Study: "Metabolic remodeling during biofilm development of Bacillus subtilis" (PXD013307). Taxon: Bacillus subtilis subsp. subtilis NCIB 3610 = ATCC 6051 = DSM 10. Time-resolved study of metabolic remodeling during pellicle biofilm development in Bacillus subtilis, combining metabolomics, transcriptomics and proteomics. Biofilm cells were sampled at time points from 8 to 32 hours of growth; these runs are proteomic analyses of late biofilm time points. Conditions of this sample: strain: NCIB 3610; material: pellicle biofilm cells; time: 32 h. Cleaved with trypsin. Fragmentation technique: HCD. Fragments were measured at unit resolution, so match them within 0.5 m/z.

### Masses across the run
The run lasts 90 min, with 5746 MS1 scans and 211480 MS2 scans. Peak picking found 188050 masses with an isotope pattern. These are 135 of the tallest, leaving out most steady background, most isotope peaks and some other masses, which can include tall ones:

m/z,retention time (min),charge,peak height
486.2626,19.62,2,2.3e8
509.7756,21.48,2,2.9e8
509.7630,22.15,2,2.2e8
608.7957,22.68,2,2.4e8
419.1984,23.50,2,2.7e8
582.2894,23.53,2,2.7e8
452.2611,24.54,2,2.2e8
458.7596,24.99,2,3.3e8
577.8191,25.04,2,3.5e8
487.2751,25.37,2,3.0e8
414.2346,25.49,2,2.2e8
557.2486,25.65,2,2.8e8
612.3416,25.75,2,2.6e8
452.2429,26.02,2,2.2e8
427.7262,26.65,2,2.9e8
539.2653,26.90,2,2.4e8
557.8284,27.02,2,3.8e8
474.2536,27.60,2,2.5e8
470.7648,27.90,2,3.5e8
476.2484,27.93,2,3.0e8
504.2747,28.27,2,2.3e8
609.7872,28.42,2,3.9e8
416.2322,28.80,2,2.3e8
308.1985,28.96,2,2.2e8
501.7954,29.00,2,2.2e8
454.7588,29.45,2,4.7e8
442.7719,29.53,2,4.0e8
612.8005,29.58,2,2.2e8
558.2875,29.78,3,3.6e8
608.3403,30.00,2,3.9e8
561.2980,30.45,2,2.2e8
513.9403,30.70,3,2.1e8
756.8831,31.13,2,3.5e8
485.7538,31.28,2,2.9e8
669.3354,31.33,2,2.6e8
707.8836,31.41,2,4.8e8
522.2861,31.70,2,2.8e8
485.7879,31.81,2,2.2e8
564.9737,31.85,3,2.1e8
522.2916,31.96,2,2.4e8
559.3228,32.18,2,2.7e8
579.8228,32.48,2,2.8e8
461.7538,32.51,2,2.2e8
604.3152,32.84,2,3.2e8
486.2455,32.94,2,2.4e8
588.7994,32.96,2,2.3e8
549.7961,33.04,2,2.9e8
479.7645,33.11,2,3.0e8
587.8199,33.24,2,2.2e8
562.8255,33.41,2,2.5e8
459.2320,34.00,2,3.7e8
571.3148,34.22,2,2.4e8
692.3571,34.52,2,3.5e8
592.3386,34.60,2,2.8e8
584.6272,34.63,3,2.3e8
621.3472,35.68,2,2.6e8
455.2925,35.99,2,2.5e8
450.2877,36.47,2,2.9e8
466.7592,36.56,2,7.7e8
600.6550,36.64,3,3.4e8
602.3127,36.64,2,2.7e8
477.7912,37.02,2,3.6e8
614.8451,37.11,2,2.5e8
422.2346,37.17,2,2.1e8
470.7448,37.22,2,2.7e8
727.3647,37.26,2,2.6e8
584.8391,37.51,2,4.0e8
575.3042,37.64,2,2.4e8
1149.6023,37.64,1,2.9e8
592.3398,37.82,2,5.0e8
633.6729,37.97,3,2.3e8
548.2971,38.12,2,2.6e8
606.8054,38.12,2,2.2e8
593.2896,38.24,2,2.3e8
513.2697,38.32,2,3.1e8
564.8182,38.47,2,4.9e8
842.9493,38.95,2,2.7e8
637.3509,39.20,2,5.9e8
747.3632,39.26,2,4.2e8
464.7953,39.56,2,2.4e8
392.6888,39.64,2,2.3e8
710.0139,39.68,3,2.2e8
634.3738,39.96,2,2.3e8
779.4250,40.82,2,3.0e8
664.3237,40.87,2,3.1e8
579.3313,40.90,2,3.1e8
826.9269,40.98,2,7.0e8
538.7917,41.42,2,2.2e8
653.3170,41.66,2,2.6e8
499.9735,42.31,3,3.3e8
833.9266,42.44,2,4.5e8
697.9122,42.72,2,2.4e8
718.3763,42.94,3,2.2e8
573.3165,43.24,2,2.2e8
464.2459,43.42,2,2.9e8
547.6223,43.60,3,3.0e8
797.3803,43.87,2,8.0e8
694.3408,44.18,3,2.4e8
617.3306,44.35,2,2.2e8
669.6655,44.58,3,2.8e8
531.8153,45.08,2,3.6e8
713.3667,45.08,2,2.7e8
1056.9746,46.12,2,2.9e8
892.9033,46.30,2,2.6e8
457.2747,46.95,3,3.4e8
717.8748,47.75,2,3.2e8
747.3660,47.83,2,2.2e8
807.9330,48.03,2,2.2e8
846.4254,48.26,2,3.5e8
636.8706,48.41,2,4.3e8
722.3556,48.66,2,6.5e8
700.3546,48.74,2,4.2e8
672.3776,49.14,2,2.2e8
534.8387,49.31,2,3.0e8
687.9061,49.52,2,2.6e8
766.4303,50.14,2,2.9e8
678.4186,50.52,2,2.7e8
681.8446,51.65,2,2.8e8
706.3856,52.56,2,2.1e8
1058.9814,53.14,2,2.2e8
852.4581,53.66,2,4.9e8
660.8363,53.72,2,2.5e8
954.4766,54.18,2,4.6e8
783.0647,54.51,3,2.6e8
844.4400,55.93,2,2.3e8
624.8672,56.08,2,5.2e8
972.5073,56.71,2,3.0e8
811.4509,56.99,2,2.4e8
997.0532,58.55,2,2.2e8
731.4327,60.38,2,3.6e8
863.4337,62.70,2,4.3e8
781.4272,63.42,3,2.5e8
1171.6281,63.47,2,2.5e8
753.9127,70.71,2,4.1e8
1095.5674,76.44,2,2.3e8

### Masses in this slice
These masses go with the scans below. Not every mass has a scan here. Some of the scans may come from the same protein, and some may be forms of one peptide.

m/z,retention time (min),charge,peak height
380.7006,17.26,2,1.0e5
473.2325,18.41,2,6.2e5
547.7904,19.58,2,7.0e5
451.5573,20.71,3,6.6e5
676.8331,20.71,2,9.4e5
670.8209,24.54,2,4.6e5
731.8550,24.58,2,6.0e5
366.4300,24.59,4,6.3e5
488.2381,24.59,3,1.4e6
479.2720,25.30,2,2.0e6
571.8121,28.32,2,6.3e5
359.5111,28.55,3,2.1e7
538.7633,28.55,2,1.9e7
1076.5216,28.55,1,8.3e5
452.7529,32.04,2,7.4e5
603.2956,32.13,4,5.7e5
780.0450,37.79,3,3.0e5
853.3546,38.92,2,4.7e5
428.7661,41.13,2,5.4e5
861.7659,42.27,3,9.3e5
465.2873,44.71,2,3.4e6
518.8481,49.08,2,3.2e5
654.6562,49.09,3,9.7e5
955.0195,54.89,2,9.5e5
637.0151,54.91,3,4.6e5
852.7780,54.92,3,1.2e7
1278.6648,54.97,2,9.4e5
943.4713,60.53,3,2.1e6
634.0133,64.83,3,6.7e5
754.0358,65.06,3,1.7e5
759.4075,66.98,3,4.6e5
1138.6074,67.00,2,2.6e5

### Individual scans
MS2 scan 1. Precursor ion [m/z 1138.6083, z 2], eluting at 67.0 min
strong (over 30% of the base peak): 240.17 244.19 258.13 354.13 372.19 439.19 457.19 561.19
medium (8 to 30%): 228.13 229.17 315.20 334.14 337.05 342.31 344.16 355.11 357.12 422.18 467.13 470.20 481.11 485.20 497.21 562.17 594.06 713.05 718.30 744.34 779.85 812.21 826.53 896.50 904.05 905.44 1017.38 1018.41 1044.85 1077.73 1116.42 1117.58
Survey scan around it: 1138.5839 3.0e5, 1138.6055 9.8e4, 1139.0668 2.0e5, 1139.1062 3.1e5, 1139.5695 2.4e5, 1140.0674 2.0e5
Leading candidate: EQNIPMLDQAGVFYTVLIPK
Certainty: fairly high
Protein: ABC transporter ATP-binding protein YtrB (ytrB, O34641)
Explained peaks:
  244.19 y2
  357.12 y3
  896.50 y16^2
  258.13 b2
  372.19 b3
  485.20 b4
  826.53 b7
  240.17 b2-H2O
  354.13 b3-H2O
  344.16 a3
  457.19 a4

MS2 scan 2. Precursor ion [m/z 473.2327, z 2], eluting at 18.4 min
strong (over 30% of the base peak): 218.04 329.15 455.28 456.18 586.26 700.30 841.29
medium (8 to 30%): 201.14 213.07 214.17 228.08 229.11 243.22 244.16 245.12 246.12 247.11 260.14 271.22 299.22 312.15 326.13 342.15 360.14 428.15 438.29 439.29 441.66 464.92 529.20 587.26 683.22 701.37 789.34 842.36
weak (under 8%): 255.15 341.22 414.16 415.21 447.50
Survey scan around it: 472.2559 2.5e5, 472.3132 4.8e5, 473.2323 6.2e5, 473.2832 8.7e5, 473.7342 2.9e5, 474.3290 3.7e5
Leading candidate: NMNGTVGPR
Certainty: high
Protein: Putative pre-16S rRNA nuclease (yrrK, O34634)
Explained peaks:
  329.15 y3
  428.15 y4
  529.20 y5
  586.26 y6
  700.30 y7
  246.12 b2
  360.14 b3
  255.15 y2-NH3
  312.15 y3-NH3
  228.08 b2-H2O
  218.04 a2
  587.26 y6 13C
  701.37 y7 13C

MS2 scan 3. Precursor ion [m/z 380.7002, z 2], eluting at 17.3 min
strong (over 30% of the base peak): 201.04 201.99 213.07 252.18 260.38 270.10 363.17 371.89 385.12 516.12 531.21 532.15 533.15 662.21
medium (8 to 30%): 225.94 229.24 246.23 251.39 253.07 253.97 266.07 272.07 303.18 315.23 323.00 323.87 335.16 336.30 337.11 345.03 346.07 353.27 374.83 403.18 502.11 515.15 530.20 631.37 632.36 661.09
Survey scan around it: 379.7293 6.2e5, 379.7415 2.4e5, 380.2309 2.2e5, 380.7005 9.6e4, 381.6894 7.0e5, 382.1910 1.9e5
Leading candidate: unidentified

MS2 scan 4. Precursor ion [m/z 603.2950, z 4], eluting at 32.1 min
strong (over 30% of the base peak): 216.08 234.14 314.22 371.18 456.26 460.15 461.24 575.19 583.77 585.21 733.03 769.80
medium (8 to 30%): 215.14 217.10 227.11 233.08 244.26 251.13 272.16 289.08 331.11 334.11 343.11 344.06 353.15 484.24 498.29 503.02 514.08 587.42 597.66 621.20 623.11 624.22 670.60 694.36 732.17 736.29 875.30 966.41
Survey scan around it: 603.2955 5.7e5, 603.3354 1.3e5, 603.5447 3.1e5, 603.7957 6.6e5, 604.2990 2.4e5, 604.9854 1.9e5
Leading candidate: SQDAFLHMKEEKTELYPESK
Certainty: high
Protein: Quinol oxidase subunit 1 (qoxB, P34956)
Explained peaks:
  234.14 y2
  460.15 y4
  623.11 y5
  736.29 y6
  966.41 y8
  875.30 y14^2
  583.77 y14^3
  670.60 y16^3
  694.36 y17^3
  216.08 b2
  331.11 b3
  461.24 y4 13C

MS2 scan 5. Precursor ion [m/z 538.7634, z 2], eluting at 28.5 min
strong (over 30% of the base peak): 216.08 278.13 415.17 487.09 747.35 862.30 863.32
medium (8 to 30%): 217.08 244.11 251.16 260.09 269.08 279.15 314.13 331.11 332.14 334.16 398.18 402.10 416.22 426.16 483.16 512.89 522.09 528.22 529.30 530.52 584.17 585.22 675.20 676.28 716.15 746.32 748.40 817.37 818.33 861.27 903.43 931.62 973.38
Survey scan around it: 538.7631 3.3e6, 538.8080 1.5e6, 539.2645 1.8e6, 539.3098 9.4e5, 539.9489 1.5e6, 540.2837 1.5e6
Leading candidate: SQDAFLHMK
Certainty: high
Protein: Quinol oxidase subunit 1 (qoxB, P34956)
Explained peaks:
  278.13 y2
  415.17 y3
  528.22 y4
  675.20 y5
  746.32 y6
  861.27 y7
  216.08 b2
  331.11 b3
  402.10 b4
  260.09 y2-H2O
  398.18 y3-NH3
  314.13 b3-NH3

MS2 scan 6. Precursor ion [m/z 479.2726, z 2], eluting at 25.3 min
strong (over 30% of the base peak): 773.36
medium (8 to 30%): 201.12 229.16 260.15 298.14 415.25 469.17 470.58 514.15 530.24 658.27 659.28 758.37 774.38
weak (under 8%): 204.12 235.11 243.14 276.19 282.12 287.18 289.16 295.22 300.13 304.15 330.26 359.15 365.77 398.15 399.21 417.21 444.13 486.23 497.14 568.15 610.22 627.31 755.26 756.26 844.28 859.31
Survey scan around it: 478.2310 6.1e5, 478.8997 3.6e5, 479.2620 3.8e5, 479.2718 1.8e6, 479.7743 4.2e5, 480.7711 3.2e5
Leading candidate: AIDGNQVLK
Certainty: high
Protein: ABC transporter ATP-binding protein YtrB (ytrB, O34641)
Explained peaks:
  260.15 y2
  359.15 y3
  658.27 y6
  773.36 y7
  300.13 b3
  243.14 y2-NH3
  755.26 y7-H2O
  756.26 y7-NH3
  282.12 b3-H2O
  774.38 y7 13C

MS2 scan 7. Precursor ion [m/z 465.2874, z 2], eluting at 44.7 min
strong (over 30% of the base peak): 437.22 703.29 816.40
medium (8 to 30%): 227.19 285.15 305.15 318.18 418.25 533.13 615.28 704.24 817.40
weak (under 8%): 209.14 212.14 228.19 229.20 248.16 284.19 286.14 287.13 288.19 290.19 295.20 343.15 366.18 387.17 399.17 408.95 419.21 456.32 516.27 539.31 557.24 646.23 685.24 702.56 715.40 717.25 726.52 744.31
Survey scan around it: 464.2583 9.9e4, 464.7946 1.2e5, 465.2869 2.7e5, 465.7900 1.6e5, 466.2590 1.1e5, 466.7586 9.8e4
Leading candidate: ILGLDLGTK
Certainty: high
Protein: Putative pre-16S rRNA nuclease (yrrK, O34634)
Explained peaks:
  248.16 y2
  305.15 y3
  418.25 y4
  533.13 y5
  646.23 y6
  703.29 y7
  816.40 y8
  227.19 b2
  284.19 b3
  516.27 y5-NH3
  209.14 b2-H2O
  456.32 p-H2O^2
  419.21 y4 13C
  704.24 y7 13C
  817.40 y8 13C

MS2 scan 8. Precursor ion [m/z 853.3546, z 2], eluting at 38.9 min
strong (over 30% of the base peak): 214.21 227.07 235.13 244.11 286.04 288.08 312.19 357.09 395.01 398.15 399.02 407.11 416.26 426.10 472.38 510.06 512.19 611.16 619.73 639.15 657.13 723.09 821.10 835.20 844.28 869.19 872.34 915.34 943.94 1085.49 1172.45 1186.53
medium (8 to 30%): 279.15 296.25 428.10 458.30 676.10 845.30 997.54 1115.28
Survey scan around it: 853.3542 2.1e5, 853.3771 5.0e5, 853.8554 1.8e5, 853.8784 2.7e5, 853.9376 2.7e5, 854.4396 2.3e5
Leading candidate: DGDMDSAQQTFDTFK
Certainty: fairly high
Protein: Iron permease EfeU (efeU, P39595)
Explained peaks:
  395.01 y3
  510.06 y4
  657.13 y5
  1085.49 y9
  1172.45 y10
  288.08 b3
  997.54 y8-NH3
  844.28 p-H2O^2

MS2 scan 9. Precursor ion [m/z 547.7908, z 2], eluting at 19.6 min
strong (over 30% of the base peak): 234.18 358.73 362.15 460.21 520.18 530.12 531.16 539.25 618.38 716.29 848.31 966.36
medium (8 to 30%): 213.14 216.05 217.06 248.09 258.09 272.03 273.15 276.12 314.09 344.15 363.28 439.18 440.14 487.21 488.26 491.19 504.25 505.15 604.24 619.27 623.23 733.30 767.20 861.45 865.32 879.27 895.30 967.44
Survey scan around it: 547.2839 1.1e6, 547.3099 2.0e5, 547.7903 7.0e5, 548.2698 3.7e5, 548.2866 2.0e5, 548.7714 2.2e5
Compared with scan 4, the neutral mass is about 1315.58 Da lighter. Recurring here: scan 4's y2, y4, y5 and y8.
Leading candidate: KTELYPESK
Certainty: high
Protein: Quinol oxidase subunit 1 (qoxB, P34956)
Explained peaks:
  234.18 y2
  460.21 y4
  623.23 y5
  865.32 y7
  966.36 y8
  861.45 b7
  216.05 y2-H2O
  213.14 b2-NH3
  967.44 y8 13C

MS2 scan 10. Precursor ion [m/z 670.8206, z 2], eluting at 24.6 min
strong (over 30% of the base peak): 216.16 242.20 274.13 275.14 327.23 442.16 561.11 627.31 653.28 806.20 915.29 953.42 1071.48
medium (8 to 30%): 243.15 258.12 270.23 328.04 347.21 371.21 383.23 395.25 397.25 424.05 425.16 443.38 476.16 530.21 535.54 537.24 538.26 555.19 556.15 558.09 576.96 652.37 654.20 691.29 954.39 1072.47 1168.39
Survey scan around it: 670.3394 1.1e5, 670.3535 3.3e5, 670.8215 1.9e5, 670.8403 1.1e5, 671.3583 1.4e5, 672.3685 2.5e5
Leading candidate: TASQFDNTESIK
Certainty: high
Protein: Uncharacterized HTH-type transcriptional regulator YxaF (yxaF, P42105)
Explained peaks:
  347.21 y3
  476.16 y4
  691.29 y6
  806.20 y7
  953.42 y8
  1168.39 y10
  371.21 b4-NH3
  242.20 y2-H2O or b3-H2O
  954.39 y8 13C

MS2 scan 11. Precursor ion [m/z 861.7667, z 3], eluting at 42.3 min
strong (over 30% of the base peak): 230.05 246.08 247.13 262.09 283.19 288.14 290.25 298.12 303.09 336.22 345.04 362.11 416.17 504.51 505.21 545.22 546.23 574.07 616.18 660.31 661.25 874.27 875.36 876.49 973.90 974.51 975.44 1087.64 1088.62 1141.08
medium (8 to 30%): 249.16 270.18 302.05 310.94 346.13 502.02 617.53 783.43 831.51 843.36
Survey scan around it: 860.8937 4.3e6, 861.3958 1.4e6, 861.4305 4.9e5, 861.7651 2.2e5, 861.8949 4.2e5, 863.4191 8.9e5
Leading candidate: no peptide assigned

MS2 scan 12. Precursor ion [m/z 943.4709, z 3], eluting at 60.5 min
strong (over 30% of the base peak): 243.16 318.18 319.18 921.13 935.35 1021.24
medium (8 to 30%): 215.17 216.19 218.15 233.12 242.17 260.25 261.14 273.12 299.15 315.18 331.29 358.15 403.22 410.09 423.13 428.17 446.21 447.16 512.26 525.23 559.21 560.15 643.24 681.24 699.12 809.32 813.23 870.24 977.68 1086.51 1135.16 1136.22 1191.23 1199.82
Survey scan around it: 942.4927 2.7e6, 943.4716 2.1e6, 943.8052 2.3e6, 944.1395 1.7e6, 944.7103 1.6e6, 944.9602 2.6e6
Leading candidate: IGFLEDNSLTNVMDLDELKEEYIK
Certainty: fairly high
Protein: ABC transporter ATP-binding protein YtrB (ytrB, O34641)
Explained peaks:
  260.25 y2
  423.13 y3
  681.24 y5
  809.32 y6
  813.23 y13^2
  870.24 y14^2
  1135.16 y19^2
  1199.82 y20^2
  318.18 b3
  242.17 y2-H2O
  243.16 y2-NH3
  643.24 b12-H2O^2
  403.22 a4

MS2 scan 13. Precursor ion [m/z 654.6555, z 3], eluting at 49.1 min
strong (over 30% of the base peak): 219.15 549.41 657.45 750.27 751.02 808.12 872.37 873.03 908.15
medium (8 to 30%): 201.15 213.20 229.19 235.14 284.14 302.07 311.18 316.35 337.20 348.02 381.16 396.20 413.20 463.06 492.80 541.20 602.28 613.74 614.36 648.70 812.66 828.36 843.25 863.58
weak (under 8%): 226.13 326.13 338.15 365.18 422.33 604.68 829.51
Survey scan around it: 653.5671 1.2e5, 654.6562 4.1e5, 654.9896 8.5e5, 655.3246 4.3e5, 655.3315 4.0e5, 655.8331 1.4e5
Leading candidate: FAEDWSEIRPEWGLAR
Certainty: high
Protein: Probable inorganic carbon transporter subunit DabA (dabA, O34688)
Explained peaks:
  602.28 y5
  828.36 y7
  492.80 y8^2
  549.41 y9^2
  613.74 y10^2
  657.45 y11^2
  750.27 y12^2
  808.12 y13^2
  872.37 y14^2
  908.15 y15^2
  219.15 b2
  348.02 b3
  463.06 b4
  229.19 y2-NH3
  604.68 y10-H2O^2
  863.58 y14-H2O^2
  201.15 b2-H2O
  829.51 y7 13C

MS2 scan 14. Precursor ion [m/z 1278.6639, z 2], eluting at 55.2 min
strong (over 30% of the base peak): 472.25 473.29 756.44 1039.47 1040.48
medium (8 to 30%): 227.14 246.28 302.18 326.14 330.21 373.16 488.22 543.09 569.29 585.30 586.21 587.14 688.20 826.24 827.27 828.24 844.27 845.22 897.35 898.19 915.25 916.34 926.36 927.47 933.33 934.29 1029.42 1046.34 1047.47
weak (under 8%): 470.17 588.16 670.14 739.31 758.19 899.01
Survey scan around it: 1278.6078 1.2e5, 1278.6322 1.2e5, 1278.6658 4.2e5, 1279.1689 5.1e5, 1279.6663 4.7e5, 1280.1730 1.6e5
Leading candidate: TLDWATSSAIPPHYNFAVLPEVK
Certainty: fairly high
Protein: Quinol oxidase subunit 1 (qoxB, P34956)
Explained peaks:
  246.28 y2
  472.25 y4
  585.30 y5
  330.21 b3
  587.14 b5
  688.20 b6
  933.33 b9
  1046.34 b10
  569.29 b5-H2O
  670.14 b6-H2O
  758.19 b7-NH3
  844.27 b8-H2O
  915.25 b9-H2O
  302.18 a3
  488.22 a4
  473.29 y4 13C
  586.21 y5 13C
  588.16 b5 13C
  934.29 b9 13C

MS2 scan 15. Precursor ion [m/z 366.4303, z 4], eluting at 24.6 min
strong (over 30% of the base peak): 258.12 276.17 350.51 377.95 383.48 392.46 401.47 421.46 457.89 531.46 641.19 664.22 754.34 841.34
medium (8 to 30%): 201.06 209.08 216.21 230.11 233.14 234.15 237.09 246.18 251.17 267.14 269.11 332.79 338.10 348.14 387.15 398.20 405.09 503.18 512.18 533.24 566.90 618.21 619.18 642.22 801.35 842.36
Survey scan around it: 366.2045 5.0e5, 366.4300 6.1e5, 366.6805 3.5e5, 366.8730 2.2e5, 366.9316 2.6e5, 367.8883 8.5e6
Relative to scan 5, the neutral mass is about 386.18 Da heavier. Recurring here: that scan's b2. Shifted by that mass: that scan's y2 to 664.22 (y5 here), y3 to 801.35 (y6 here).
Leading candidate: SQDAFLHMKEEK
Certainty: high
Protein: Quinol oxidase subunit 1 (qoxB, P34956)
Explained peaks:
  276.17 y2
  405.09 y3
  533.24 y4
  267.14 y4^2
  664.22 y5
  332.79 y5^2
  801.35 y6
  401.47 y6^2
  457.89 y7^2
  531.46 y8^2
  566.90 y9^2
  216.21 b2
  387.15 y3-H2O

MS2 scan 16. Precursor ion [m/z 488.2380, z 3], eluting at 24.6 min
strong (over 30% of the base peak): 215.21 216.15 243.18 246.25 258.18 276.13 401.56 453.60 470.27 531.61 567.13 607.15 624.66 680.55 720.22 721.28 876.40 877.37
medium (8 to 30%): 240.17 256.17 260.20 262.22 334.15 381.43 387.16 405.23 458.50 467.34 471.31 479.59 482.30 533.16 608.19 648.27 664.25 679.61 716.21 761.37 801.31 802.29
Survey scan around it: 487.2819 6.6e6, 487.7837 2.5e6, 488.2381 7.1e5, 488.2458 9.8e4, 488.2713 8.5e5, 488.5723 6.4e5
The same neutral mass as scan 15, in a different charge state and at about the same time. Shared peaks include that scan's y2, y3, y4, y5, y6, y6^2, y8^2 and y9^2.
Leading candidate: SQDAFLHMKEEK
Certainty: high
Protein: Quinol oxidase subunit 1 (qoxB, P34956)
Explained peaks:
  276.13 y2
  405.23 y3
  533.16 y4
  664.25 y5
  801.31 y6
  401.56 y6^2
  531.61 y8^2
  567.13 y9^2
  624.66 y10^2
  387.16 y3-H2O
  482.30 p-H2O^3

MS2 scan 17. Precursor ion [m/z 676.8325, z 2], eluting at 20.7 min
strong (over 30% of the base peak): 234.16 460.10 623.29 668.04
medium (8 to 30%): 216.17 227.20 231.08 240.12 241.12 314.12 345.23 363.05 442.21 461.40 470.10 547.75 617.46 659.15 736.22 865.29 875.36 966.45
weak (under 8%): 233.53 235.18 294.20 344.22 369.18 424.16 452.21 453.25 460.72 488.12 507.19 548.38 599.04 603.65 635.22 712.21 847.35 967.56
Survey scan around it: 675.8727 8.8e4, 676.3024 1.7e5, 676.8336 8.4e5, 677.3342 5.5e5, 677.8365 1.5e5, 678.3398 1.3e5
Compared with scan 9, the neutral mass is about 258.08 Da heavier. Shared peaks include scan 9's y2, y4, y5, y7 and y8.
Leading candidate: EEKTELYPESK
Certainty: high
Protein: Quinol oxidase subunit 1 (qoxB, P34956)
Explained peaks:
  234.16 y2
  363.05 y3
  460.10 y4
  623.29 y5
  736.22 y6
  865.29 y7
  966.45 y8
  547.75 y9^2
  488.12 b4
  216.17 y2-H2O
  345.23 y3-H2O
  442.21 y4-H2O
  847.35 y7-H2O
  424.16 y7-H2O^2
  369.18 b3-H2O
  470.10 b4-H2O
  599.04 b5-H2O
  712.21 b6-H2O
  875.36 b7-H2O
  231.08 a2
  668.04 p-H2O^2
  967.56 y8 13C

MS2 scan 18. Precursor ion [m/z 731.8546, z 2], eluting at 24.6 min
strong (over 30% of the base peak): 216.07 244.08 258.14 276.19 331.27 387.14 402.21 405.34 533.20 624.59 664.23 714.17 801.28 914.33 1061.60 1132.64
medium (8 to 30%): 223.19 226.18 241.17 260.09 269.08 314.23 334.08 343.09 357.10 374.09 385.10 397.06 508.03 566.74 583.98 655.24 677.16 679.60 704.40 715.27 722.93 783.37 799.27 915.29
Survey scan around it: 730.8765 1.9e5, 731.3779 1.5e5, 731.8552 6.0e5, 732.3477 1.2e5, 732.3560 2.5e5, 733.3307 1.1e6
Same neutral mass as scan 16, at another charge and at about the same time. Shared peaks include scan 16's y2, y3, y4, y5, y6, y9^2 and y10^2.
Leading candidate: SQDAFLHMKEEK
Certainty: high
Protein: Quinol oxidase subunit 1 (qoxB, P34956)
Explained peaks:
  276.19 y2
  405.34 y3
  533.20 y4
  664.23 y5
  801.28 y6
  914.33 y7
  1061.60 y8
  1132.64 y9
  566.74 y9^2
  624.59 y10^2
  216.07 b2
  331.27 b3
  402.21 b4
  799.27 b7
  783.37 y6-H2O
  679.60 y11-H2O^2
  314.23 b3-NH3
  385.10 b4-NH3
  374.09 a4
  722.93 p-H2O^2
  915.29 y7 13C

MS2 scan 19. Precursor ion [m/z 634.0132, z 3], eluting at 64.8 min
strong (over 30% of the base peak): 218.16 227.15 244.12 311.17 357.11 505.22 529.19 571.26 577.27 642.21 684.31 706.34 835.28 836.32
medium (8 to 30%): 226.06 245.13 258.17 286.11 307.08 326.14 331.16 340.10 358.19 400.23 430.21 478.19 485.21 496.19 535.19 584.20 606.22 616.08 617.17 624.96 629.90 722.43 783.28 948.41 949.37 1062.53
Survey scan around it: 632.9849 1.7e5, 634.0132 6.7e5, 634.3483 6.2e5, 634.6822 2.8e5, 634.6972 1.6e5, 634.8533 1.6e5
Leading candidate: VWNELPVNLEEVFIAK
Certainty: medium
Next best: VWNEIPVNLEEVFIAK (very low)
Protein: ABC transporter ATP-binding protein YtrB (ytrB, O34641)
Explained peaks under the best match:
  218.16 y2
  331.16 y3
  478.19 y4
  577.27 y5
  706.34 y6
  835.28 y7
  948.41 y8
  1062.53 y9
  629.90 y11^2
  286.11 b2
  400.23 b3
  529.19 b4
  642.21 b5
  722.43 b6-NH3
  258.17 a2
  836.32 y7 13C

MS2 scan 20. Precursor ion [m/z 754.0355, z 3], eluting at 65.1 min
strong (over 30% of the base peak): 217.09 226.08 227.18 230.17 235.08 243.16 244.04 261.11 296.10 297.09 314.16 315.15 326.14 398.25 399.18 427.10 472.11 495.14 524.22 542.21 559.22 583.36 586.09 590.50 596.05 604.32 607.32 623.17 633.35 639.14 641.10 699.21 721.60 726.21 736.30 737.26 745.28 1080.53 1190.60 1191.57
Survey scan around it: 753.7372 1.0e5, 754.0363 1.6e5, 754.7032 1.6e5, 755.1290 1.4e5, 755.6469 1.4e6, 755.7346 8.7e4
Leading candidate: NPWMGLENQPFDQVASWLK
Certainty: fairly high
Protein: Probable inorganic carbon transporter subunit DabA (dabA, O34688)
Explained peaks:
  604.32 y5
  1190.60 y10
  596.05 y10^2
  398.25 b3
  586.09 b5
  699.21 b6
  1191.57 y10 13C

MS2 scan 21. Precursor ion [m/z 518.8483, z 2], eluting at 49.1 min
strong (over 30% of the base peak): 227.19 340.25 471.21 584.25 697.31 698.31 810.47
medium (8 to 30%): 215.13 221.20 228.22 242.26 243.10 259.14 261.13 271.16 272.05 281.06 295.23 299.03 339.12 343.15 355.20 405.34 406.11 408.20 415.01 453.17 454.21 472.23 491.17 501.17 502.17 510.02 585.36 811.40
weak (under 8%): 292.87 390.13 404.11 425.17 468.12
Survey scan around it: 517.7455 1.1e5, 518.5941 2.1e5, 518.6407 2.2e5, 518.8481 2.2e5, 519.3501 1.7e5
Leading candidate: LLILIQAPR
Certainty: high
Protein: Probable inorganic carbon transporter subunit DabA (dabA, O34688)
Explained peaks:
  272.05 y2
  343.15 y3
  471.21 y4
  584.25 y5
  292.87 y5^2
  697.31 y6
  810.47 y7
  227.19 b2
  340.25 b3
  425.17 a4
  510.02 p-H2O^2
  472.23 y4 13C
  585.36 y5 13C
  698.31 y6 13C
  811.40 y7 13C

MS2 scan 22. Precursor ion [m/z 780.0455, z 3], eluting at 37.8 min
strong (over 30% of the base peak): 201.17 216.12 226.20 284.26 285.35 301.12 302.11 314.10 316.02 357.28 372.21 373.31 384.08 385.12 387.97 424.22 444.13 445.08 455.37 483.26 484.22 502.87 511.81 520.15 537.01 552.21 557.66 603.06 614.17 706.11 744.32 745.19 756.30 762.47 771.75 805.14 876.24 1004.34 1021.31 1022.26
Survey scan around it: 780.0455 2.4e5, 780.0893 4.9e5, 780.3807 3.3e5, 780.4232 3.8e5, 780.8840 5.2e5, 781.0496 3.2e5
Leading candidate: LSLHHDATEAEIPVGFTDEEK
Certainty: high
Protein: Probable inorganic carbon transporter subunit DabA (dabA, O34688)
Explained peaks:
  520.15 y4
  1021.31 y9
  876.24 y16^2
  314.10 b3
  226.20 b4^2
  1004.34 b9
  502.87 b9^2
  756.30 b7-H2O

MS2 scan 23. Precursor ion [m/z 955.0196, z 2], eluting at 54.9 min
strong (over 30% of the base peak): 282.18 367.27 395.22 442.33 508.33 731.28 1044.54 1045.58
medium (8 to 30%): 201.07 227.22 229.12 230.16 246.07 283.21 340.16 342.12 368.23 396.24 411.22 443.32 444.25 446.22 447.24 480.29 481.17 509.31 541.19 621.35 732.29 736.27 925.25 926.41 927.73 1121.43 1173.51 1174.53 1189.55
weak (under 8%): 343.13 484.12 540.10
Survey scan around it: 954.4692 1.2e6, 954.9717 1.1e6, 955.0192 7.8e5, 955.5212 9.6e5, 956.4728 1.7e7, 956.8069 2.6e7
Leading candidate: PALILLDEPTDGIDAVTR
Certainty: fairly high
Protein: ABC transporter ATP-binding protein YtrB (ytrB, O34641)
Explained peaks:
  446.22 y4
  731.28 y7
  1044.54 y10
  1173.51 y11
  282.18 b3
  395.22 b4
  508.33 b5
  621.35 b6
  736.27 b7
  1045.58 b10-H2O
  367.27 a4
  480.29 a5
  396.24 b4 13C
  732.29 y7 13C

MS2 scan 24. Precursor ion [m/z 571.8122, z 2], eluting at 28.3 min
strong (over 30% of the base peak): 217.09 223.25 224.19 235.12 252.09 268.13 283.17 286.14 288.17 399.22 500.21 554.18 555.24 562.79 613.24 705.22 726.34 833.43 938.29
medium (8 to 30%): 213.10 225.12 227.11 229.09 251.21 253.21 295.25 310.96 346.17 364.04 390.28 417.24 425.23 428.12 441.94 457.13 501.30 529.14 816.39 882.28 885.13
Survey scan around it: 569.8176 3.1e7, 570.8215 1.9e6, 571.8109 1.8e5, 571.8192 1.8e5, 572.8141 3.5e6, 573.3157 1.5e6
Leading candidate: DTSILITSHR
Certainty: high
Protein: ABC transporter ATP-binding protein YtrB (ytrB, O34641)
Explained peaks:
  399.22 y3
  500.21 y4
  613.24 y5
  726.34 y6
  217.09 b2
  417.24 b4
  286.14 b3-H2O
  562.79 p-H2O^2

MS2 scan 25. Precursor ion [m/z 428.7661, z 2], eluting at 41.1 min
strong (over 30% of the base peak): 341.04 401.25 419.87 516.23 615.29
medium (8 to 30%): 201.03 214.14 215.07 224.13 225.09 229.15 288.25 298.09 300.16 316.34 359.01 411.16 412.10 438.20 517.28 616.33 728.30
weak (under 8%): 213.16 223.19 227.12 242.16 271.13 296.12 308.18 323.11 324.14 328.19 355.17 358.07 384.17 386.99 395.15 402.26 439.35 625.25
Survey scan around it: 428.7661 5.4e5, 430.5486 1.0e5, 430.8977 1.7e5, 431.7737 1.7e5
Leading candidate: QLVDILR
Certainty: high
Protein: ABC transporter ATP-binding protein YtrB (ytrB, O34641)
Explained peaks:
  288.25 y2
  401.25 y3
  516.23 y4
  615.29 y5
  308.18 y5^2
  728.30 y6
  242.16 b2
  341.04 b3
  271.13 y2-NH3
  384.17 y3-NH3
  224.13 b2-H2O
  323.11 b3-H2O
  324.14 b3-NH3
  438.20 b4-H2O
  214.14 a2
  419.87 p-H2O^2
  402.26 y3 13C
  517.28 y4 13C
  616.33 y5 13C

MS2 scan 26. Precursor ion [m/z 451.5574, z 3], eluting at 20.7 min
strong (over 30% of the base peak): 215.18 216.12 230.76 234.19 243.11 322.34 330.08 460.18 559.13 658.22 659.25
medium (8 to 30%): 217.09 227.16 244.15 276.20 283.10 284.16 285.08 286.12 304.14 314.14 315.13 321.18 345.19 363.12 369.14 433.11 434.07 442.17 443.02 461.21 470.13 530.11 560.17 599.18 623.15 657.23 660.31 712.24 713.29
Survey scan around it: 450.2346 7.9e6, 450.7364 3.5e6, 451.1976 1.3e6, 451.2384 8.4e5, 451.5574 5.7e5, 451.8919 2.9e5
Same neutral mass as scan 17, at another charge and at about the same time. Recurring here: that scan's y2, y3, y4 and y5.
Leading candidate: EEKTELYPESK
Certainty: high
Protein: Quinol oxidase subunit 1 (qoxB, P34956)
Explained peaks:
  234.19 y2
  363.12 y3
  460.18 y4
  230.76 y4^2
  623.15 y5
  433.11 y7^2
  345.19 y3-H2O
  442.17 y4-H2O
  470.13 b4-H2O
  369.14 b3-H2O or y6^2
  461.21 y4 13C

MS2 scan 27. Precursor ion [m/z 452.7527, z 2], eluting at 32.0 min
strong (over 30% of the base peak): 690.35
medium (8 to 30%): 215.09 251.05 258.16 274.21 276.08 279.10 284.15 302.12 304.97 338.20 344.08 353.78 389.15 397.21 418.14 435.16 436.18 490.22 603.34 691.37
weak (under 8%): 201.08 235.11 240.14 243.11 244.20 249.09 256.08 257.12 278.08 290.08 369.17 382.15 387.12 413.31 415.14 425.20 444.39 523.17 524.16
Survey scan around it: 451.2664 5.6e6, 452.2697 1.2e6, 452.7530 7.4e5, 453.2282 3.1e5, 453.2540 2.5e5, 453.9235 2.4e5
Leading candidate: DVSLTIEK
Certainty: high
Protein: ABC transporter ATP-binding protein YtrB (ytrB, O34641) (or a close relative)
Explained peaks:
  276.08 y2
  389.15 y3
  490.22 y4
  603.34 y5
  690.35 y6
  215.09 b2
  302.12 b3
  415.14 b4
  258.16 y2-H2O
  284.15 b3-H2O
  397.21 b4-H2O
  274.21 a3
  691.37 y6 13C

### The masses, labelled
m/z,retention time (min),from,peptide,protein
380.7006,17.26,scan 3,unknown,-
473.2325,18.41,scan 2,NMNGTVGPR,yrrK
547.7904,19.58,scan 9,KTELYPESK,qoxB
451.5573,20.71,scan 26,EEKTELYPESK,qoxB
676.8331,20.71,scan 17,EEKTELYPESK,qoxB
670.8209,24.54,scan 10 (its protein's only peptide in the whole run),TASQFDNTESIK,yxaF (rests on one peptide)
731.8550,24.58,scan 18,SQDAFLHMKEEK,qoxB
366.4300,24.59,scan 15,SQDAFLHMKEEK,qoxB
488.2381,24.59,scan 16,SQDAFLHMKEEK,qoxB
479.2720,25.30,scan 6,AIDGNQVLK,ytrB
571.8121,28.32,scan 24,DTSILITSHR,ytrB
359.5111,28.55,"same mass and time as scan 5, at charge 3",SQDAFLHMK,qoxB
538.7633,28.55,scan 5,SQDAFLHMK,qoxB
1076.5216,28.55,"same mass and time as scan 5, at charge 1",SQDAFLHMK,qoxB
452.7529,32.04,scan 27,DVSLTIEK,ytrB (or a close relative)
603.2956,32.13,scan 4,SQDAFLHMKEEKTELYPESK,qoxB
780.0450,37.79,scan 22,LSLHHDATEAEIPVGFTDEEK,dabA
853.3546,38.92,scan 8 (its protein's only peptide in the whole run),DGDMDSAQQTFDTFK,efeU (rests on one peptide)
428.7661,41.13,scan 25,QLVDILR,ytrB
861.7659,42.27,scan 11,unknown,-
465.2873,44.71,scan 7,ILGLDLGTK,yrrK
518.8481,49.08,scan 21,LLILIQAPR,dabA
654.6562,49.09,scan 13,FAEDWSEIRPEWGLAR,dabA
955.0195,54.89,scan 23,PALILLDEPTDGIDAVTR,ytrB
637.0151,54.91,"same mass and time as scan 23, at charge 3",PALILLDEPTDGIDAVTR,ytrB
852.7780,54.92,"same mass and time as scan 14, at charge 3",TLDWATSSAIPPHYNFAVLPEVK,qoxB
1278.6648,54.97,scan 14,TLDWATSSAIPPHYNFAVLPEVK,qoxB
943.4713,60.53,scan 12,IGFLEDNSLTNVMDLDELKEEYIK,ytrB
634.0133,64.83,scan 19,VWNELPVNLEEVFIAK (I or L uncertain),ytrB
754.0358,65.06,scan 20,NPWMGLENQPFDQVASWLK,dabA
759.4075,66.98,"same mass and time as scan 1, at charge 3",EQNIPMLDQAGVFYTVLIPK,ytrB
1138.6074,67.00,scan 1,EQNIPMLDQAGVFYTVLIPK,ytrB

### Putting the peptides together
- Scans 1, 6, 12, 19, 23, 24, 25 and 27: 8 peptides of ABC transporter ATP-binding protein YtrB (ytrB, O34641). These scans cover residues 10-26, 92-98, 145-162, 177-186, 197-220, 235-254 and 270-285 of its 292 residues. 1 of the peptides could also come from a close relative.
- Scans 2 and 7: 2 peptides of Putative pre-16S rRNA nuclease (yrrK, O34634). These scans cover residues 3-11 and 64-72 of its 138 residues.
- Scans 4, 5, 9, 14, 15, 16, 17, 18 and 26: 6 peptides of Quinol oxidase subunit 1 (qoxB, P34956). These scans cover residues 534-576 of its 649 residues.
- Scans 13, 20, 21 and 22: 4 peptides of Probable inorganic carbon transporter subunit DabA (dabA, O34688). These scans cover residues 50-68, 531-551, 700-715 and 827-835 of its 871 residues.